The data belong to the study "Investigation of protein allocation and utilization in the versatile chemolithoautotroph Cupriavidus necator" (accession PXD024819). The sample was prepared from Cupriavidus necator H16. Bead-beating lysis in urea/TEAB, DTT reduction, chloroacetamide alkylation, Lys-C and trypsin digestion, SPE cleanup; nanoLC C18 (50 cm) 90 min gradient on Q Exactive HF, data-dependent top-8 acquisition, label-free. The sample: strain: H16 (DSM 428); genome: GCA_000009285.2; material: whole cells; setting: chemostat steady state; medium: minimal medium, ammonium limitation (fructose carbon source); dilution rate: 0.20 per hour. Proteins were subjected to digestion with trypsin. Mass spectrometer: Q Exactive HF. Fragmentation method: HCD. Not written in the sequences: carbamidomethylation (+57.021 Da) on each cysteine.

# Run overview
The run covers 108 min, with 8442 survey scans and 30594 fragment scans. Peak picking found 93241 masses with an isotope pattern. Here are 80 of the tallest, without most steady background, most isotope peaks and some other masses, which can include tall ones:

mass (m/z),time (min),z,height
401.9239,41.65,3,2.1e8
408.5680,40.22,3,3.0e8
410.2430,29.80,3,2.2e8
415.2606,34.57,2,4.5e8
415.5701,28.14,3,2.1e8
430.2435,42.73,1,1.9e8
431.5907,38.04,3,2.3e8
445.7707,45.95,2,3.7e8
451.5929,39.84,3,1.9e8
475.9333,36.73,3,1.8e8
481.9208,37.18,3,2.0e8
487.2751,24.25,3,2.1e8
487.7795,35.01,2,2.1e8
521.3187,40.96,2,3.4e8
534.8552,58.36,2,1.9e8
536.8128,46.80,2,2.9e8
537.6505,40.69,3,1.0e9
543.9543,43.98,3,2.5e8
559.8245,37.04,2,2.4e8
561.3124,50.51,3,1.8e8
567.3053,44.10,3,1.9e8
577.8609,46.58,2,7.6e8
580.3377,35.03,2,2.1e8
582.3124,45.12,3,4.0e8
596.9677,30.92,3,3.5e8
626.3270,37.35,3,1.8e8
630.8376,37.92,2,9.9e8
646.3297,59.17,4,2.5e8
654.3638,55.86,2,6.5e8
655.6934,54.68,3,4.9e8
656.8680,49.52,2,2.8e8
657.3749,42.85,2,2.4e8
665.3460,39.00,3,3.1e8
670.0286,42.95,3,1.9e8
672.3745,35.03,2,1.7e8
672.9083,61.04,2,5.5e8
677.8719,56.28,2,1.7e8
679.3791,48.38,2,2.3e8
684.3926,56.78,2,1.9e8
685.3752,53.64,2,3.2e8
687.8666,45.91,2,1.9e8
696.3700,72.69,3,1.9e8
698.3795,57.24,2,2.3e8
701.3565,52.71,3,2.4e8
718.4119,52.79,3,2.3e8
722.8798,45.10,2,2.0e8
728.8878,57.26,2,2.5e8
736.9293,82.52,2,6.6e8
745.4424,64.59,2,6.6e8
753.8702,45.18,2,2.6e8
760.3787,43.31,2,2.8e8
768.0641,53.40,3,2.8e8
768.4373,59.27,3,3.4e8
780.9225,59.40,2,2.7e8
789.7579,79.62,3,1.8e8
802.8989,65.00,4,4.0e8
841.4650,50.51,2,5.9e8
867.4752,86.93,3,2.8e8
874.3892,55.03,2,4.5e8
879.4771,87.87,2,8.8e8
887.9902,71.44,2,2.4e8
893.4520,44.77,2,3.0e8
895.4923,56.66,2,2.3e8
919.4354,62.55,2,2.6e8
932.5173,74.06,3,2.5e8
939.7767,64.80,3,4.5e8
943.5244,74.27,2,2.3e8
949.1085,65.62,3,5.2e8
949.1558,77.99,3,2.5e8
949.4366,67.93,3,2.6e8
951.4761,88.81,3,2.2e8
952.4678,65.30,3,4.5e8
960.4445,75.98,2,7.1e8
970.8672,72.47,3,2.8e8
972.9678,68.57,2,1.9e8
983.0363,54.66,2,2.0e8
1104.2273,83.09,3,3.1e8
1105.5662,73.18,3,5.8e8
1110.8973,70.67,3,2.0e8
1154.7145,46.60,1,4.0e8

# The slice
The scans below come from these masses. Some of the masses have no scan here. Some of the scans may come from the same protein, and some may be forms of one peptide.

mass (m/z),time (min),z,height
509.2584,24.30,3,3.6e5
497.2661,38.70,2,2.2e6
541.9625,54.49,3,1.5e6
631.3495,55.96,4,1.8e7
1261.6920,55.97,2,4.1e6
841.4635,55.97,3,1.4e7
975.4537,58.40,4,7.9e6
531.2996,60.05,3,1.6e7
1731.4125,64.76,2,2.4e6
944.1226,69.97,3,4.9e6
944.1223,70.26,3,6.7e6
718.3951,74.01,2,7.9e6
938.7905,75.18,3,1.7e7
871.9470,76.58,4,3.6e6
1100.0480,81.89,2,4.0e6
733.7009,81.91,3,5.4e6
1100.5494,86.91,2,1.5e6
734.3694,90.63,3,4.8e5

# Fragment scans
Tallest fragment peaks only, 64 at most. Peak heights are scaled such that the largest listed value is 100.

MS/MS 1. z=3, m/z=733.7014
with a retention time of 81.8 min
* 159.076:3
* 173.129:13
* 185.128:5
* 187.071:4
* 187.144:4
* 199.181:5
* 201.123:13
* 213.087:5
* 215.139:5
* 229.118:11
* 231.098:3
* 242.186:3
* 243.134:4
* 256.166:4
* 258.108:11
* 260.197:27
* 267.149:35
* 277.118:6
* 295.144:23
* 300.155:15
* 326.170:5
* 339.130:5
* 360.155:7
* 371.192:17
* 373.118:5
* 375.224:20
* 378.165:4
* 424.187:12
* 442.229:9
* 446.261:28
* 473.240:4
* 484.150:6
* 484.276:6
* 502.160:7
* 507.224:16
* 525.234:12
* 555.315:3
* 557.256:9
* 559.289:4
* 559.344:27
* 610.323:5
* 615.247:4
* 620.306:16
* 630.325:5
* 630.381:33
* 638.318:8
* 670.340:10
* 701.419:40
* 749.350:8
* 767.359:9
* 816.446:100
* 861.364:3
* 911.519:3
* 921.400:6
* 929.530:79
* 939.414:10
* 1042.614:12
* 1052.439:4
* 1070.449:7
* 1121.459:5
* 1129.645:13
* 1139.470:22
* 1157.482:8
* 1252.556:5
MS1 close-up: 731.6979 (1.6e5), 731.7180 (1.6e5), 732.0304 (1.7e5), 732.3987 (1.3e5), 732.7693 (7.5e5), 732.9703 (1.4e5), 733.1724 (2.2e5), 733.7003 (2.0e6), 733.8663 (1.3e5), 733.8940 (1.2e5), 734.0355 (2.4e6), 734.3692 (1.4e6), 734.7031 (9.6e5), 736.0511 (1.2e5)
Shortlist:
- FFETIEN[+0.9840]GMSILDAALADLK [fairly high]
Source protein: Alanine--tRNA ligase (alaS, Q0K823)
Explained peaks:
260.197  y2
375.224  y3
446.261  y4
559.344  y5
630.381  y6
701.419  y7
816.446  y8
929.530  y9
1042.614  y10
1129.645  y11
295.144  b2
424.187  b3
525.234  b4
638.318  b5
767.359  b6
939.414  b8
1070.449  b9
1157.482  b10
242.186  y2-H2O
911.519  y9-H2O
507.224  b4-H2O
620.306  b5-H2O
749.350  b6-H2O
921.400  b8-H2O
1052.439  b9-H2O
1139.470  b10-H2O
1252.556  b11-H2O
267.149  a2
610.323  a5
159.076  internal DA-CO
173.129  internal SI-CO
185.128  internal AL
187.071  internal DA
187.144  internal TI-CO
201.123  internal SI
213.087  internal ET-H2O
215.139  internal TI
229.118  internal LD
231.098  internal ET
243.134  internal IE
256.166  internal AAL
258.108  internal DAA
277.118  internal FE
300.155  internal LDA
360.155  internal FET-H2O
371.192  internal LDAA
378.165  internal FET

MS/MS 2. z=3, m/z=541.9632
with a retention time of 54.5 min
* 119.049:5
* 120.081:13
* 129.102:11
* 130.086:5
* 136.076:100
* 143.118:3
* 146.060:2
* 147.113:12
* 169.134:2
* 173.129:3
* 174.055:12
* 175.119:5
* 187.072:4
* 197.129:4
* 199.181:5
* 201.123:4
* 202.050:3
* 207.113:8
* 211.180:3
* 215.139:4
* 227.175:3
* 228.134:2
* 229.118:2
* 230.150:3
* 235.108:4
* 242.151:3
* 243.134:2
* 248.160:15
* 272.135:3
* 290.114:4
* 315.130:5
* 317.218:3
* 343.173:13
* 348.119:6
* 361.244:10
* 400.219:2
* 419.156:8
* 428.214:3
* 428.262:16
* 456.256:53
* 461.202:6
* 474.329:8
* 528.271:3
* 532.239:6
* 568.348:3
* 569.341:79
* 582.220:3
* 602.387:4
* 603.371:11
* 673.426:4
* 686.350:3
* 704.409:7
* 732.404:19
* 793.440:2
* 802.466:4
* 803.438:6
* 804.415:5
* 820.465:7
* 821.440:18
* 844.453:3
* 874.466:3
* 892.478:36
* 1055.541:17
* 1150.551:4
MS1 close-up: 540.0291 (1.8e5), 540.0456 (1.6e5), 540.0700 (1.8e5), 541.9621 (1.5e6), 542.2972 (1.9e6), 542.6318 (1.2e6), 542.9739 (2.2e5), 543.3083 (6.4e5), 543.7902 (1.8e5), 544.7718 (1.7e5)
Shortlist:
- RDAILYAW[+31.9898]ELLTK [fairly high]
Source protein: Alanine--tRNA ligase (alaS, Q0K823)
Explained peaks:
147.113  y1
248.160  y2
361.244  y3
474.329  y4
603.371  y5
821.440  y6
892.478  y7
1055.541  y8
528.271  y8 2+
272.135  b2
343.173  b3
456.256  b4
569.341  b5
732.404  b6
803.438  b7
1150.551  b9
129.102  y1-H2O
130.086  y1-NH3
230.150  y2-H2O
804.415  y6-NH3
874.466  y7-H2O
428.262  a4
704.409  a6
187.072  internal DA
197.129  internal LT-H2O
199.181  internal IL-CO
207.113  internal YA-CO
215.139  internal LT
227.175  internal IL
235.108  internal YA
243.134  internal EL
290.114  internal AW[+31.9898]
348.119  internal W[+31.9898]E
419.156  internal AW[+31.9898]E
461.202  internal W[+31.9898]EL
532.239  internal AW[+31.9898]EL
582.220  internal YAW[+31.9898]E
136.076  imm Y

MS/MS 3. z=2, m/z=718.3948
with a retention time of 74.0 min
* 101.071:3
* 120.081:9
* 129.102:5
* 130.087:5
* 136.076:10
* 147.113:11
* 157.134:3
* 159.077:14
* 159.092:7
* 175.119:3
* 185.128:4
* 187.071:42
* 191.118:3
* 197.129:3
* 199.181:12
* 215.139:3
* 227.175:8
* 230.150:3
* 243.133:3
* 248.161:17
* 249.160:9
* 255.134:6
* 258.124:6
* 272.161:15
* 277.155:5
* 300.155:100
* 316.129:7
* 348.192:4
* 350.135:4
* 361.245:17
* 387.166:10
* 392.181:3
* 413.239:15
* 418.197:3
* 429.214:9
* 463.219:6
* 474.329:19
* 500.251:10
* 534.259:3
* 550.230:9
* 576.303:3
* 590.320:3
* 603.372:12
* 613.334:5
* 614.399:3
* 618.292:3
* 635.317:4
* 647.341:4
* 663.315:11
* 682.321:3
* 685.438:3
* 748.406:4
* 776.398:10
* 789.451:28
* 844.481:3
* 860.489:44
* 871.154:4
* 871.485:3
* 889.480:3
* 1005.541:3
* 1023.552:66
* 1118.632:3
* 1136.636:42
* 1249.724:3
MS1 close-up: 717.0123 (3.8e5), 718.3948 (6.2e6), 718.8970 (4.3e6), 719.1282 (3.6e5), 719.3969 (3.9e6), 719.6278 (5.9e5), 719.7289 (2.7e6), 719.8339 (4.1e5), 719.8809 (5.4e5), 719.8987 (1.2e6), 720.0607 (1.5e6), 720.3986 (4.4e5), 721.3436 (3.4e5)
Against scan 2, this peptide measures about 188.09 Da lighter. The peaks in common include that scan's y1, y2, y3, y4 and y5.
Shortlist:
- DAILYAWELLTK [high]
Source protein: Alanine--tRNA ligase (alaS, Q0K823)
Explained peaks:
147.113  y1
248.161  y2
361.245  y3
474.329  y4
603.372  y5
789.451  y6
860.489  y7
1023.552  y8
1136.636  y9
1249.724  y10
187.071  b2
300.155  b3
413.239  b4
576.303  b5
647.341  b6
129.102  y1-H2O
130.087  y1-NH3
230.150  y2-H2O
1005.541  y8-H2O
1118.632  y9-H2O
159.077  a2
272.161  a3
157.134  internal AI-CO
185.128  internal AI
197.129  internal LT-H2O
199.181  internal IL-CO
215.139  internal LT
227.175  internal IL
243.133  internal EL
249.160  internal LY-CO
258.124  internal AW
277.155  internal LY
316.129  internal WE
348.192  internal LYA
387.166  internal AWE
429.214  internal WEL
500.251  internal AWEL
550.230  internal YAWE
136.076  imm Y
159.092  imm W

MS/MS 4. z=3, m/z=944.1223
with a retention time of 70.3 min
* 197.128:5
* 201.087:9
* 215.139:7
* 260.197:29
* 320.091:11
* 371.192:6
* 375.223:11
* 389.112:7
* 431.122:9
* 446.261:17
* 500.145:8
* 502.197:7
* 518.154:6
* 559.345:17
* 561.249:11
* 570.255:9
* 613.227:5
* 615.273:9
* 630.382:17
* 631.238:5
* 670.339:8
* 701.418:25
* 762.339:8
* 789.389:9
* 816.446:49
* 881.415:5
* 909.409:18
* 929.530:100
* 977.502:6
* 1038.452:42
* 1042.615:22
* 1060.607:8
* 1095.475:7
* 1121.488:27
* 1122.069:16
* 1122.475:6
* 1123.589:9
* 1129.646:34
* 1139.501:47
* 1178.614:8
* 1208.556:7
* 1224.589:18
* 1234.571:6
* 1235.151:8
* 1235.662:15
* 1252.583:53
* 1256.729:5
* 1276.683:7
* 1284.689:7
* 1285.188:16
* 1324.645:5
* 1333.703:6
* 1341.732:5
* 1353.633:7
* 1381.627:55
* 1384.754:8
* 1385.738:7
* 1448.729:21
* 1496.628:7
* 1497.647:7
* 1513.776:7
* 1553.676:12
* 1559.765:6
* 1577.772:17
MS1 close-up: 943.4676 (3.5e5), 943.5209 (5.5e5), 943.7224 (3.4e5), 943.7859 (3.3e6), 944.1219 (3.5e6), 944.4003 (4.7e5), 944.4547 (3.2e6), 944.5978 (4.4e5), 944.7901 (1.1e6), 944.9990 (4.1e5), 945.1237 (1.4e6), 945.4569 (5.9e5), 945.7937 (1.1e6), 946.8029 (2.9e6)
Shortlist:
- AEEERFFETIEN[+0.9840]GM[+15.9949]SILDAALADLK as its M+1 isotope [fairly high]
Source protein: Alanine--tRNA ligase (alaS, Q0K823)
Explained peaks:
260.197  y2
375.223  y3
446.261  y4
559.345  y5
630.382  y6
701.418  y7
816.446  y8
929.530  y9
1042.615  y10
1129.646  y11
1276.683  y12
1333.703  y13
1448.729  y14
1577.772  y15
789.389  y15 2+
201.087  b2
615.273  b5
762.339  b6
909.409  b7
1038.452  b8
1139.501  b9
570.255  b9 2+
1252.583  b10
1381.627  b11
1553.676  b13
1513.776  y15-CH4SO
1559.765  y15-H2O
1121.488  b9-H2O
1122.475  b9-NH3
561.249  b9-H2O 2+
1234.571  b10-H2O
881.415  a7
1224.589  a10
1353.633  a11
197.128  internal TI-H2O
215.139  internal TI
320.091  internal N[+0.9840]GM[+15.9949]
371.192  internal LDAA

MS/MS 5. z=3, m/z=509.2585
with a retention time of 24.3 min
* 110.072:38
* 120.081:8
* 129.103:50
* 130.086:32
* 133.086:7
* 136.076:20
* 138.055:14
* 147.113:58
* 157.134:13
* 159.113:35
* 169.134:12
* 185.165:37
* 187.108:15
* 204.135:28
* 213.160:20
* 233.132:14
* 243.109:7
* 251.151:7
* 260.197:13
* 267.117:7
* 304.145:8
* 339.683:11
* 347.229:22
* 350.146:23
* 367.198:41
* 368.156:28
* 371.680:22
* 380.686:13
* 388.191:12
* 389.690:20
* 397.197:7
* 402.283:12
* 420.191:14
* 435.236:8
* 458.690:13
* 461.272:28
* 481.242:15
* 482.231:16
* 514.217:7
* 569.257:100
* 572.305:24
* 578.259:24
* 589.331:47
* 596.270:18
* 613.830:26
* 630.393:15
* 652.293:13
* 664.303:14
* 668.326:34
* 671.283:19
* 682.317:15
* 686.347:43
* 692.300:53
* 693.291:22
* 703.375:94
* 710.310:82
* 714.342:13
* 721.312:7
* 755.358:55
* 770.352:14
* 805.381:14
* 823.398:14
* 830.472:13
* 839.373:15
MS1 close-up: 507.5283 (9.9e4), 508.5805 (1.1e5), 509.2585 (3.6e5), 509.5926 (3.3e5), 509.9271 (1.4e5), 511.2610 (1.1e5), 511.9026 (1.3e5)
Shortlist:
- ETHIDNLNQNSLK [high]
Source protein: Alanine--tRNA ligase (alaS, Q0K823)
Explained peaks:
147.113  y1
260.197  y2
347.229  y3
461.272  y4
589.331  y5
703.375  y6
368.156  b3
481.242  b4
596.270  b5
710.310  b6
823.398  b7
129.103  y1-H2O
130.086  y1-NH3
572.305  y5-NH3
686.347  y6-NH3
350.146  b3-H2O
578.259  b5-H2O
692.300  b6-H2O
693.291  b6-NH3
805.381  b7-H2O
682.317  a6
243.109  internal NQ
251.151  internal HI
110.072  imm H
Probably co-isolated: M[+15.9949]IDHTGVSVSDYGK/3 at m/z 508.90, with y2 204.135, y3 367.198, y5 569.257, y6 668.326, b6 671.283, y7 755.358, b7 770.352

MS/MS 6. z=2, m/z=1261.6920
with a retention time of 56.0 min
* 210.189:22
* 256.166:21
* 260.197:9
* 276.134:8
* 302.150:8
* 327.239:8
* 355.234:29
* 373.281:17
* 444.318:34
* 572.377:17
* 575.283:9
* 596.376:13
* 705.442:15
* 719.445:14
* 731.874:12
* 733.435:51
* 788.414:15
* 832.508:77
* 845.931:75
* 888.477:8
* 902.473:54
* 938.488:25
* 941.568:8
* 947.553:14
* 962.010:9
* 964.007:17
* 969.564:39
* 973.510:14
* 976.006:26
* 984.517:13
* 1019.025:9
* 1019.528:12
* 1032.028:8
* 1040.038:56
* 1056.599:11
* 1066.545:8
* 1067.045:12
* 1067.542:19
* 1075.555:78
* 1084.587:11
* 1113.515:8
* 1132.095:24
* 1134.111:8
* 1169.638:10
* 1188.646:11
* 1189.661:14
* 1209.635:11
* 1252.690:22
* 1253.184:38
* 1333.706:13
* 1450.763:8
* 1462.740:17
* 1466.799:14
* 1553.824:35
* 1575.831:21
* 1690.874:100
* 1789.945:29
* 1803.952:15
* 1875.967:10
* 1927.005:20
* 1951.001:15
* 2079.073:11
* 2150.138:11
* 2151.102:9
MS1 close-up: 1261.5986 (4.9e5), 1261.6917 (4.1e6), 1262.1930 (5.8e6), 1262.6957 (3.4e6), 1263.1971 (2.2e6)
Shortlist:
- IAAVLQHVHSNYEIDLFQALIK [high]
Source protein: Alanine--tRNA ligase (alaS, Q0K823)
Explained peaks:
260.197  y2
373.281  y3
444.318  y4
572.377  y5
719.445  y6
947.553  y8
1466.799  y12
1553.824  y13
1789.945  y15
1927.005  y16
964.007  y16 2+
1084.587  y18 2+
1134.111  y19 2+
1169.638  y20 2+
256.166  b3
355.234  b4
596.376  b6
733.435  b7
832.508  b8
969.564  b9
1056.599  b10
1333.706  b12
1462.740  b13
731.874  b13 2+
1575.831  b14
788.414  b14 2+
1690.874  b15
845.931  b15 2+
1803.952  b16
902.473  b16 2+
1951.001  b17
976.006  b17 2+
2079.073  b18
1040.038  b18 2+
1075.555  b19 2+
1132.095  b20 2+
1188.646  b21 2+
1019.025  y17-H2O 2+
1019.528  y17-NH3 2+
2151.102  y18-NH3
1066.545  b19-H2O 2+
1067.045  b19-NH3 2+
327.239  a4
705.442  a7
941.568  a9
1252.690  precursor-H2O 2+
1253.184  precursor-NH3 2+
276.134  internal FQ
1067.542  b19-NH3 2+ M+1

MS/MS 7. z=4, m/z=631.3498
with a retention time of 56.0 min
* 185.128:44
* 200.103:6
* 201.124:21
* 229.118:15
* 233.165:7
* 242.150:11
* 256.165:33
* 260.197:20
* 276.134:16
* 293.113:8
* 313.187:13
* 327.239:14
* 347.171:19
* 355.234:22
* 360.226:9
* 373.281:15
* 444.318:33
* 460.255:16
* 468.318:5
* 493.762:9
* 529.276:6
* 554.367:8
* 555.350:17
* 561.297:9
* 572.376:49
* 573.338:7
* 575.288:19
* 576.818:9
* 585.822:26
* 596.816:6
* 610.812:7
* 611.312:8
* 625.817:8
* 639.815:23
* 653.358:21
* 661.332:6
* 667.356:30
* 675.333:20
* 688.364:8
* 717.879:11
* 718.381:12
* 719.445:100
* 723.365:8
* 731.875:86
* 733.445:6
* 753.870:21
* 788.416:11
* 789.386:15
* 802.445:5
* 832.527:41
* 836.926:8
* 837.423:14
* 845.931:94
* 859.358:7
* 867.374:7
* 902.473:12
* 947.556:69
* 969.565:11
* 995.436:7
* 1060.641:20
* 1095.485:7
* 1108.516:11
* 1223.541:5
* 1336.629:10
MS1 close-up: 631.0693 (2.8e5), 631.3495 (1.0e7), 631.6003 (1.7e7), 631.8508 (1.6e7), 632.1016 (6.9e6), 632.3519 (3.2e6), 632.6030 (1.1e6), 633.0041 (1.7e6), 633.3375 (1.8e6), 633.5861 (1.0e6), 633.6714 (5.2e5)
The same neutral mass as scan 6, at another charge and at about the same time. Recurring here: scan 6's b15 2+, b16 2+, y2, y3, y4, y5, y6 and y8.
Shortlist:
- IAAVLQHVHSNYEIDLFQALIK [high]
Source protein: Alanine--tRNA ligase (alaS, Q0K823)
Explained peaks:
260.197  y2
373.281  y3
444.318  y4
572.376  y5
719.445  y6
360.226  y6 2+
832.527  y7
947.556  y8
1060.641  y9
185.128  b2
256.165  b3
355.234  b4
468.318  b5
969.565  b9
585.822  b11 2+
667.356  b12 2+
731.875  b13 2+
788.416  b14 2+
845.931  b15 2+
902.473  b16 2+
555.350  y5-NH3
576.818  b11-H2O 2+
723.365  b13-NH3 2+
836.926  b15-H2O 2+
837.423  b15-NH3 2+
327.239  a4
200.103  internal QA
201.124  internal ID-CO
229.118  internal ID
242.150  internal LQ
276.134  internal FQ
293.113  internal YE
313.187  internal QAL
347.171  internal FQA
460.255  internal LFQA

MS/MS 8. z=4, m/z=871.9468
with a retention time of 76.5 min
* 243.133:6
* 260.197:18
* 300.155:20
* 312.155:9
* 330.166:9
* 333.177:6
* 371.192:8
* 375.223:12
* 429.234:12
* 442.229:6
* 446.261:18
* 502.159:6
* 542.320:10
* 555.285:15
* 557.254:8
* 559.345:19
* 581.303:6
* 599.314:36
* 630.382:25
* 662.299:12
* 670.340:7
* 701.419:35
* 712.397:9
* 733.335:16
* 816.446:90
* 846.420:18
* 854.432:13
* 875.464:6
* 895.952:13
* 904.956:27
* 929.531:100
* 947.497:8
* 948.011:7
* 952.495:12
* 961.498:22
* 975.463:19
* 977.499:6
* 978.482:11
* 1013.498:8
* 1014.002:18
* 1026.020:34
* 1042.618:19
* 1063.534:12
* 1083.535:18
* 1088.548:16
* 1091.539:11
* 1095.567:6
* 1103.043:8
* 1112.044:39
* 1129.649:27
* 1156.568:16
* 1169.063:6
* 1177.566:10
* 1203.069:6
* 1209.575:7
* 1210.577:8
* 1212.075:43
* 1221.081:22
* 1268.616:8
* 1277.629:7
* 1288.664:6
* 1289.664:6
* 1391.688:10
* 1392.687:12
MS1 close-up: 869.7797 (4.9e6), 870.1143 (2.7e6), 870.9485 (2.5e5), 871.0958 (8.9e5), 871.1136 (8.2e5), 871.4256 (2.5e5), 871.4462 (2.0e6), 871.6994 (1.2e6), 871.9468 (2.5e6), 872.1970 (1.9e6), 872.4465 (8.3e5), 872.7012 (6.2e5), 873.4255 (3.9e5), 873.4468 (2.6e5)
Shortlist:
- VTEVLKAEEERFFETIEN[+0.9840]GMSILDAALADLK as its M+2 isotope [fairly high]
Source protein: Alanine--tRNA ligase (alaS, Q0K823)
Explained peaks:
260.197  y2
375.223  y3
446.261  y4
559.345  y5
630.382  y6
701.419  y7
816.446  y8
929.531  y9
1042.618  y10
1129.649  y11
330.166  b3
429.234  b4
542.320  b5
854.432  b14 2+
904.956  b15 2+
961.498  b16 2+
1026.020  b17 2+
1083.535  b18 2+
1112.044  b19 2+
1177.566  b20 2+
1221.081  b21 2+
1277.629  b22 2+
1391.688  b24 2+
1091.539  y20-NH3 2+
312.155  b3-H2O
895.952  b15-H2O 2+
952.495  b16-H2O 2+
1103.043  b19-H2O 2+
1212.075  b21-H2O 2+
1268.616  b22-H2O 2+
243.133  internal IE
300.155  internal LDA
371.192  internal LDAA

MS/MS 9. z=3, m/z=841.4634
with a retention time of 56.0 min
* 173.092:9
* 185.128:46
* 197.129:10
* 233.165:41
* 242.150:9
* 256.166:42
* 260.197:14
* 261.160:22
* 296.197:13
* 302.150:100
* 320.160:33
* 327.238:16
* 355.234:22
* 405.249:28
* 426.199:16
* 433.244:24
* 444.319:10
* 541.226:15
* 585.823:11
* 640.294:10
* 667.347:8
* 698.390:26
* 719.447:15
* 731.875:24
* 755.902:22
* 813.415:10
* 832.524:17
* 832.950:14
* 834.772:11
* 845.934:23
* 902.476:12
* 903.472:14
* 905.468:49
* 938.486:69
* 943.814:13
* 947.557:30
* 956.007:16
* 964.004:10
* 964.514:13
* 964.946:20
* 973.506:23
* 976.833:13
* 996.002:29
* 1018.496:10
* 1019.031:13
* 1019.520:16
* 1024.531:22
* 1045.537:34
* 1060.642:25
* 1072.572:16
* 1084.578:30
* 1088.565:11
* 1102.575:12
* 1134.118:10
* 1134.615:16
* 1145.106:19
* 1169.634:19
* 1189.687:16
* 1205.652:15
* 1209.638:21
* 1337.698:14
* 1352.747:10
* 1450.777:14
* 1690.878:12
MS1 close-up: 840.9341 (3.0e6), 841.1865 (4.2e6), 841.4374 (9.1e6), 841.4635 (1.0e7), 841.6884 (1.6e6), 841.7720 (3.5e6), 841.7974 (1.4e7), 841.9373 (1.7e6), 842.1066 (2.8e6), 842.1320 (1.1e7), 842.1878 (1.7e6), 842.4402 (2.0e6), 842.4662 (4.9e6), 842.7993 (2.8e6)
Same neutral mass as scan 6, at another charge and at about the same time. Shared peaks include scan 6's y2, y4, y6, y8, y16 2+, y18 2+, y19 2+ and y20 2+.
Shortlist:
- IAAVLQHVHSNYEIDLFQALIK [high]
Source protein: Alanine--tRNA ligase (alaS, Q0K823)
Explained peaks:
260.197  y2
444.319  y4
719.447  y6
832.524  y7
947.557  y8
1060.642  y9
1189.687  y10
1352.747  y11
964.004  y16 2+
1084.578  y18 2+
1134.118  y19 2+
1169.634  y20 2+
185.128  b2
256.166  b3
355.234  b4
585.823  b11 2+
731.875  b13 2+
845.934  b15 2+
902.476  b16 2+
1019.031  y17-H2O 2+
1019.520  y17-NH3 2+
327.238  a4
242.150  internal AAV
1134.615  y19 2+ M+1

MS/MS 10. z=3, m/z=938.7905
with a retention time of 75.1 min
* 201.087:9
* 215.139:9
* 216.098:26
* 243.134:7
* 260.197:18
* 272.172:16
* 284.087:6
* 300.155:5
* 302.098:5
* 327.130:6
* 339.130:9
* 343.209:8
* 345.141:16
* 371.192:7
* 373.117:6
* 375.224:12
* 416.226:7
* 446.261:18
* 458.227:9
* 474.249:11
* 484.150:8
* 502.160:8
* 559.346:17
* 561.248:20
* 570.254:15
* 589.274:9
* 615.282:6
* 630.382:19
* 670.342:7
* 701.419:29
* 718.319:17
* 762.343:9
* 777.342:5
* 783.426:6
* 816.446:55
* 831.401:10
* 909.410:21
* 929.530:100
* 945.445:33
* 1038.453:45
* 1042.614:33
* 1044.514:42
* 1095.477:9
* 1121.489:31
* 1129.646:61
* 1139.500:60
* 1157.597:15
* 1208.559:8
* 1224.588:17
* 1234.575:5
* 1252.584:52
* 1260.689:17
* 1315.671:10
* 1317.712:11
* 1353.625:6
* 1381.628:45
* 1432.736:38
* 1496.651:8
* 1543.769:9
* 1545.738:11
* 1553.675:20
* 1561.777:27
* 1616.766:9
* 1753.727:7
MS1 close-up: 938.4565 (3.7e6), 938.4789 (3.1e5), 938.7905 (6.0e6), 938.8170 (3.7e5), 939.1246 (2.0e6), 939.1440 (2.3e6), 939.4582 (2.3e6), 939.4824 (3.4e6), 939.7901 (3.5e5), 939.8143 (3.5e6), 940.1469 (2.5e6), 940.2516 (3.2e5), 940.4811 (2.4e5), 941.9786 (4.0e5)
Shortlist:
- AEEERFFETIEN[+0.9840]GMSILDAALADLK as its M+1 isotope [fairly high]
Source protein: Alanine--tRNA ligase (alaS, Q0K823)
Explained peaks:
260.197  y2
375.224  y3
446.261  y4
559.346  y5
630.382  y6
701.419  y7
816.446  y8
929.530  y9
1042.614  y10
1129.646  y11
1260.689  y12
1317.712  y13
1432.736  y14
1561.777  y15
201.087  b2
762.343  b6
909.410  b7
1038.453  b8
1139.500  b9
570.254  b9 2+
1252.584  b10
1381.628  b11
1496.651  b12
1553.675  b13
777.342  b13 2+
1543.769  y15-H2O
1121.489  b9-H2O
561.248  b9-H2O 2+
1234.575  b10-H2O
1753.727  b15-H2O
1224.588  a10
1353.625  a11
215.139  internal TI
243.134  internal IE
284.087  internal EN[+0.9840]G-H2O
300.155  internal LDA
302.098  internal EN[+0.9840]G
371.192  internal LDAA

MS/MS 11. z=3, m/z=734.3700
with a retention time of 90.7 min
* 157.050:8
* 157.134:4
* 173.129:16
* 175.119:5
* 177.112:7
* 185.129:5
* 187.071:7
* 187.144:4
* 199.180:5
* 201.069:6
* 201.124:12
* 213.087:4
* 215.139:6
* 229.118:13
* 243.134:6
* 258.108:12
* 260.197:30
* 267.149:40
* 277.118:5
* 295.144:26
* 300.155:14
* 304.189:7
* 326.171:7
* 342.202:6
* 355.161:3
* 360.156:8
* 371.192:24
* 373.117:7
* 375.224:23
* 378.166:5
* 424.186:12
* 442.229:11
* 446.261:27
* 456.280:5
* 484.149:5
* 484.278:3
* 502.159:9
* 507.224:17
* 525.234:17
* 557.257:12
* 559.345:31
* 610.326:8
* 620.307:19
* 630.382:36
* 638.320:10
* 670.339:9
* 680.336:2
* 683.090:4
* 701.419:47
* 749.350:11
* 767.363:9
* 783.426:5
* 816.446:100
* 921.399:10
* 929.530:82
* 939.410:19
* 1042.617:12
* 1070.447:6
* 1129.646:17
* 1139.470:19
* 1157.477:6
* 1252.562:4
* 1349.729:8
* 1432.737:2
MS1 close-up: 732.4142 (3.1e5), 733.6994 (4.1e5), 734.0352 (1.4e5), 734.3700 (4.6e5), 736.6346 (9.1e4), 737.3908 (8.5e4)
Shortlist:
- FFETIEN[+0.9840]GMSILDAALADLK as its M+2 isotope [fairly high]
Source protein: Alanine--tRNA ligase (alaS, Q0K823)
Explained peaks:
260.197  y2
375.224  y3
446.261  y4
559.345  y5
630.382  y6
701.419  y7
816.446  y8
929.530  y9
1042.617  y10
1129.646  y11
1432.737  y14
295.144  b2
424.186  b3
525.234  b4
638.320  b5
767.363  b6
939.410  b8
1070.447  b9
1157.477  b10
507.224  b4-H2O
620.307  b5-H2O
749.350  b6-H2O
921.399  b8-H2O
1139.470  b10-H2O
1252.562  b11-H2O
267.149  a2
610.326  a5
157.134  internal AL-CO
173.129  internal SI-CO
185.129  internal AL
187.071  internal DA
187.144  internal TI-CO
201.124  internal SI
215.139  internal TI
229.118  internal LD
243.134  internal IE
258.108  internal DAA
277.118  internal FE
300.155  internal LDA
342.202  internal ILD
360.156  internal FET-H2O
371.192  internal LDAA
378.166  internal FET

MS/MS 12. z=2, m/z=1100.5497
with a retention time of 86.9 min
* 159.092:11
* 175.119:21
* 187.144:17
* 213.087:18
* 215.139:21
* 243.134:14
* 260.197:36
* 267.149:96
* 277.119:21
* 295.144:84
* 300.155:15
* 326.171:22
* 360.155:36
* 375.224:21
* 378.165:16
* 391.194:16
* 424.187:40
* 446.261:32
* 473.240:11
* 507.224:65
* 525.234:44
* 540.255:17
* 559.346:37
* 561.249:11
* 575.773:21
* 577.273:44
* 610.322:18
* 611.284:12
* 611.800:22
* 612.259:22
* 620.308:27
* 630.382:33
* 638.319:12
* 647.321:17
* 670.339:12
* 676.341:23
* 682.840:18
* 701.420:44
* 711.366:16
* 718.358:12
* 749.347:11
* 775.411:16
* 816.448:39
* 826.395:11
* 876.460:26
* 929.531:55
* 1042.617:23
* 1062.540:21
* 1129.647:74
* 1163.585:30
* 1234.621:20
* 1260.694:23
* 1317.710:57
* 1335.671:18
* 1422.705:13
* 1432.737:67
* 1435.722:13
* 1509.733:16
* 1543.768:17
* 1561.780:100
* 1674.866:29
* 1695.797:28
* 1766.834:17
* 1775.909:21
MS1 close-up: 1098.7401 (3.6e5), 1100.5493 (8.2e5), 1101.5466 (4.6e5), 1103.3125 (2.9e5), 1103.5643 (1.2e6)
Shortlist:
- FFETIEN[+0.9840]GMSILDAALADLK as its M+1 isotope [fairly high]
Source protein: Alanine--tRNA ligase (alaS, Q0K823)
Explained peaks:
260.197  y2
375.224  y3
446.261  y4
559.346  y5
630.382  y6
701.420  y7
816.448  y8
929.531  y9
1042.617  y10
1129.647  y11
1260.694  y12
1317.710  y13
1432.737  y14
1561.780  y15
1674.866  y16
1775.909  y17
295.144  b2
424.187  b3
525.234  b4
638.319  b5
1543.768  y15-H2O
507.224  b4-H2O
620.308  b5-H2O
749.347  b6-H2O
267.149  a2
610.322  a5
187.144  internal TI-CO
215.139  internal TI
243.134  internal IE
277.119  internal FE
300.155  internal LDA
360.155  internal FET-H2O
378.165  internal FET

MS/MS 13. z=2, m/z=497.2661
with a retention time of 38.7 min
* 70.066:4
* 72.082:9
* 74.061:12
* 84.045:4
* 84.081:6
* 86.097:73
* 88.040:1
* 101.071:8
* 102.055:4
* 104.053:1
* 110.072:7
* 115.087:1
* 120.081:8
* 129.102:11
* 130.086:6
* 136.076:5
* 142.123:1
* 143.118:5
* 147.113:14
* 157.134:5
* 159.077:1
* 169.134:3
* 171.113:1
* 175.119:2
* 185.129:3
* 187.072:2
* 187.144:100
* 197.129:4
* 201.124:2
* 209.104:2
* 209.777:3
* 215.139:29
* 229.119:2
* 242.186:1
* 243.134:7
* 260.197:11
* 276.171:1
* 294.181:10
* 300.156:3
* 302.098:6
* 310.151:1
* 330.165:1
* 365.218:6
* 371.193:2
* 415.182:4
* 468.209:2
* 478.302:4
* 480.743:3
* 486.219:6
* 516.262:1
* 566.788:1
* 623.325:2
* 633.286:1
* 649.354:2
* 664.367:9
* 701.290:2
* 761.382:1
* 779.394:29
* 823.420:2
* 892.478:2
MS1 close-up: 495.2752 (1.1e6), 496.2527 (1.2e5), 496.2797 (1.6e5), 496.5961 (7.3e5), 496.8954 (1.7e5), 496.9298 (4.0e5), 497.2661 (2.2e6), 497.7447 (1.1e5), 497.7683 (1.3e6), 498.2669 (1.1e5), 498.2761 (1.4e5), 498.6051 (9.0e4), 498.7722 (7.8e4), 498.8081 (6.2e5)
Shortlist:
- TLDGELAFK [high]
Source protein: Alanine--tRNA ligase (alaS, Q0K823)
Explained peaks:
147.113  y1
294.181  y2
365.218  y3
478.302  y4
664.367  y6
779.394  y7
892.478  y8
215.139  b2
330.165  b3
129.102  y1-H2O
130.086  y1-NH3
276.171  y2-H2O
761.382  y7-H2O
197.129  b2-H2O
74.061  a1
187.144  a2
157.134  internal LA-CO
159.077  internal GE-CO
185.129  internal LA
187.072  internal GE
201.124  internal LD-CO
229.119  internal LD
243.134  internal EL
300.156  internal GEL
302.098  internal DGE
371.193  internal GELA
415.182  internal LDGE
84.045  imm E-H2O
84.081  imm K-NH3
86.097  imm L/I
88.040  imm D
102.055  imm E
120.081  imm F

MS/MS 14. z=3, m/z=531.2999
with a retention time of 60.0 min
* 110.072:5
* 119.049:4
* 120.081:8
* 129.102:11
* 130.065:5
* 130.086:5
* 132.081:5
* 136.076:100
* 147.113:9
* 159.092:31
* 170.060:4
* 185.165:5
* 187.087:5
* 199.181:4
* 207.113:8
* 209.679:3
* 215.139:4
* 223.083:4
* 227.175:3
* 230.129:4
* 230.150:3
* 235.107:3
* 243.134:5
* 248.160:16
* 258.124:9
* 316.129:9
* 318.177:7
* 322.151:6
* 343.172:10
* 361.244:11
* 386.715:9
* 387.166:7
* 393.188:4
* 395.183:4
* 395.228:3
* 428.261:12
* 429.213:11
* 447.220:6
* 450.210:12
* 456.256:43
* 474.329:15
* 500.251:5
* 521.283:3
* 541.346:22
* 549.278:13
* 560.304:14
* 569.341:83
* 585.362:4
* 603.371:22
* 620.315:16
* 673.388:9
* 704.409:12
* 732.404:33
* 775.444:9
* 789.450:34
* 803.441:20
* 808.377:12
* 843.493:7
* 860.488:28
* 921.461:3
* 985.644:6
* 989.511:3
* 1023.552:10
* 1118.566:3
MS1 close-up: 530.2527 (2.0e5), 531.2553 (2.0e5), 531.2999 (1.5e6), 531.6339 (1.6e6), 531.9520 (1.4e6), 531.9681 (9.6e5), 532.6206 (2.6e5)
Compared with scan 2, this peptide measures about 31.99 Da lighter. The peaks in common include that scan's b5, b6, b7, y1, y2, y3, y4 and y5. Shifted by that mass: scan 2's b9 to 1118.566, y6 to 789.450, y7 to 860.488, y8 to 1023.552.
Shortlist:
- RDAILYAWELLTK [high]
Source protein: Alanine--tRNA ligase (alaS, Q0K823)
Explained peaks:
147.113  y1
248.160  y2
361.244  y3
474.329  y4
603.371  y5
789.450  y6
395.228  y6 2+
860.488  y7
1023.552  y8
343.172  b3
456.256  b4
569.341  b5
732.404  b6
803.441  b7
1118.566  b9
129.102  y1-H2O
130.086  y1-NH3
230.150  y2-H2O
585.362  y5-H2O
386.715  y6-NH3 2+
560.304  y9-NH3 2+
428.261  a4
541.346  a5
704.409  a6
775.444  a7
199.181  internal IL-CO
207.113  internal YA-CO
215.139  internal LT
227.175  internal IL
230.129  internal AW-CO
235.107  internal YA
243.134  internal EL
258.124  internal AW
316.129  internal WE
387.166  internal AWE
429.213  internal WEL
500.251  internal AWEL
136.076  imm Y
159.092  imm W

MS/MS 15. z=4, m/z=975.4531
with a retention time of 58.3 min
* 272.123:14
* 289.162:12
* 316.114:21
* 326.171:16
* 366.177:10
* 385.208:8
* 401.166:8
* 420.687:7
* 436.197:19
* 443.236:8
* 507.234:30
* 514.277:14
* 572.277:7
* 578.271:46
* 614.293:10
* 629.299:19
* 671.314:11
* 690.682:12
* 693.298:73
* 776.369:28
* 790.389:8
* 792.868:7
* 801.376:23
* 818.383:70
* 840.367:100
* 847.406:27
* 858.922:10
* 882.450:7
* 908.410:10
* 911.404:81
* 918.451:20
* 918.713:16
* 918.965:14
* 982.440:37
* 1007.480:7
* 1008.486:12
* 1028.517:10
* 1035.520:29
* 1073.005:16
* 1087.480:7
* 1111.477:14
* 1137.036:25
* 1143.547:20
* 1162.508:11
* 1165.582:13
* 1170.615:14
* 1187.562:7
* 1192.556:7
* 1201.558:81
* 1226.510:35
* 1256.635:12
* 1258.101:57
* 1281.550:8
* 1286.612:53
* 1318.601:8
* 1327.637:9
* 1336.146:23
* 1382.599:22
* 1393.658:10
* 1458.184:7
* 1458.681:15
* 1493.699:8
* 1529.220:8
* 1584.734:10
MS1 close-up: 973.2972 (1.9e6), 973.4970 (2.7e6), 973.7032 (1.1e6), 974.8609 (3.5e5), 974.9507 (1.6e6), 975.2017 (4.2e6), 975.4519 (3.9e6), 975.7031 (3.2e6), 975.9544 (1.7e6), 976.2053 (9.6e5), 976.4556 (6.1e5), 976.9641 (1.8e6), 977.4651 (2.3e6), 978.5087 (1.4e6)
Shortlist:
- LHDTFGFPLDLTQDVCREQEIGVDEAAFDAAM[+15.9949]NR as its M+2 isotope [high]
Source protein: Alanine--tRNA ligase (alaS, Q0K823)
Explained peaks:
289.162  y2
436.197  y3
507.234  y4
578.271  y5
693.298  y6
840.367  y7
420.687  y7 2+
911.404  y8
982.440  y9
1111.477  y10
1226.510  y11
1382.599  y13
366.177  b3
614.293  b5
671.314  b6
818.383  b7
1028.517  b9
1143.547  b10
572.277  b10 2+
1256.635  b11
1008.486  b17 2+
1073.005  b18 2+
1137.036  b19 2+
1201.558  b20 2+
801.376  b20 3+
1258.101  b21 2+
1286.612  b22 2+
1336.146  b23 2+
1393.658  b24 2+
1458.184  b25 2+
1493.699  b26 2+
1529.220  b27 2+
443.236  y4-CH4SO
629.299  y6-CH4SO
776.369  y7-CH4SO
847.406  y8-CH4SO
1162.508  y11-CH4SO
1318.601  y13-CH4SO
1192.556  b20-H2O 2+
1327.637  b23-NH3 2+
790.389  a7
272.123  internal GVD
316.114  internal DEA
326.171  internal PLD
385.208  internal IGVD
401.166  internal GVDE
1458.681  b25 2+ M+1

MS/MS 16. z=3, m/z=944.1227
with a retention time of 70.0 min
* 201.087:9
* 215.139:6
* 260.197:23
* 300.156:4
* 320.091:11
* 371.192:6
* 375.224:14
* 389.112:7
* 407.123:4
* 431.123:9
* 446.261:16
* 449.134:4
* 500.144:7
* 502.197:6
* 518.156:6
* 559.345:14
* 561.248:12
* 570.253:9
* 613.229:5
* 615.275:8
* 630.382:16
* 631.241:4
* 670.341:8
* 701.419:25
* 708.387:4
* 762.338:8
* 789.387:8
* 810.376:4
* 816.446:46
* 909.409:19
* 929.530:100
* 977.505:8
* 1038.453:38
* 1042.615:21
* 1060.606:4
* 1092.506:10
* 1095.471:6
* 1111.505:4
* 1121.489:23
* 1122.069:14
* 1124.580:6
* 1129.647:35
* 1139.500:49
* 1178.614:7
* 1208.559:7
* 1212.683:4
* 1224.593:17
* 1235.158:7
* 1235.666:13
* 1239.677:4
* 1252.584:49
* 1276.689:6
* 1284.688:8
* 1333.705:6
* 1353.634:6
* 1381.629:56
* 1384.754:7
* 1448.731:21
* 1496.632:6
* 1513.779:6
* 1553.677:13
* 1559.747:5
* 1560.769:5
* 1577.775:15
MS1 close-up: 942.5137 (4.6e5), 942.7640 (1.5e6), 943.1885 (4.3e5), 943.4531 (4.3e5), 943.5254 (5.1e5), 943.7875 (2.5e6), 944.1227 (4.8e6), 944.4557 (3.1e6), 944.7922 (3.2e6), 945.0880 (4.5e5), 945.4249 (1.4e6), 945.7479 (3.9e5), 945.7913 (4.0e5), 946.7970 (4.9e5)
Shortlist:
- AEEERFFETIEN[+0.9840]GM[+15.9949]SILDAALADLK as its M+1 isotope [fairly high]
Source protein: Alanine--tRNA ligase (alaS, Q0K823)
Explained peaks:
260.197  y2
375.224  y3
446.261  y4
559.345  y5
630.382  y6
701.419  y7
816.446  y8
929.530  y9
1042.615  y10
1129.647  y11
1276.689  y12
1333.705  y13
1448.731  y14
1577.775  y15
789.387  y15 2+
201.087  b2
615.275  b5
762.338  b6
909.409  b7
1038.453  b8
1139.500  b9
570.253  b9 2+
1252.584  b10
1381.629  b11
1553.677  b13
1212.683  y12-CH4SO
1513.779  y15-CH4SO
1121.489  b9-H2O
561.248  b9-H2O 2+
1111.505  a9
1224.593  a10
1353.634  a11
215.139  internal TI
300.156  internal LDA
320.091  internal N[+0.9840]GM[+15.9949]
371.192  internal LDAA
407.123  internal N[+0.9840]GM[+15.9949]S
449.134  internal EN[+0.9840]GM[+15.9949]

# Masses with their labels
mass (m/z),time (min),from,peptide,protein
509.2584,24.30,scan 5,ETHIDNLNQNSLK,alaS
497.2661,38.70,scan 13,TLDGELAFK,alaS
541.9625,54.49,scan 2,RDAILYAW[+31.9898]ELLTK,alaS
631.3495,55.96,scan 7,IAAVLQHVHSNYEIDLFQALIK,alaS
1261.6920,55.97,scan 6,IAAVLQHVHSNYEIDLFQALIK,alaS
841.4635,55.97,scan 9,IAAVLQHVHSNYEIDLFQALIK,alaS
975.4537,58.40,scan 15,LHDTFGFPLDLTQDVCREQEIGVDEAAFDAAM[+15.9949]NR as its M+2 isotope,alaS
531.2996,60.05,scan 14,RDAILYAWELLTK,alaS
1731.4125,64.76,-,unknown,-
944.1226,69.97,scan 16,AEEERFFETIEN[+0.9840]GM[+15.9949]SILDAALADLK as its M+1 isotope,alaS
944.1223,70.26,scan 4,AEEERFFETIEN[+0.9840]GM[+15.9949]SILDAALADLK as its M+1 isotope,alaS
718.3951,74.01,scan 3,DAILYAWELLTK,alaS
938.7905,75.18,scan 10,AEEERFFETIEN[+0.9840]GMSILDAALADLK as its M+1 isotope,alaS
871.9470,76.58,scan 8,VTEVLKAEEERFFETIEN[+0.9840]GMSILDAALADLK as its M+2 isotope,alaS
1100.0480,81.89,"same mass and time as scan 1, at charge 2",FFETIEN[+0.9840]GMSILDAALADLK,alaS
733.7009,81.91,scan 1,FFETIEN[+0.9840]GMSILDAALADLK,alaS
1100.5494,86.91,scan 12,FFETIEN[+0.9840]GMSILDAALADLK as its M+1 isotope,alaS
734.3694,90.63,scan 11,FFETIEN[+0.9840]GMSILDAALADLK as its M+2 isotope,alaS

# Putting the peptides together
- Scans 1, 2, 3, 4, 5, 6, 7, 8, 9, 10, 11, 12, 13, 14, 15 and 16: 9 peptides of Alanine--tRNA ligase (alaS, Q0K823). These scans cover residues 103-115, 240-261, 266-278, 352-382 and 388-430 of its 874 residues.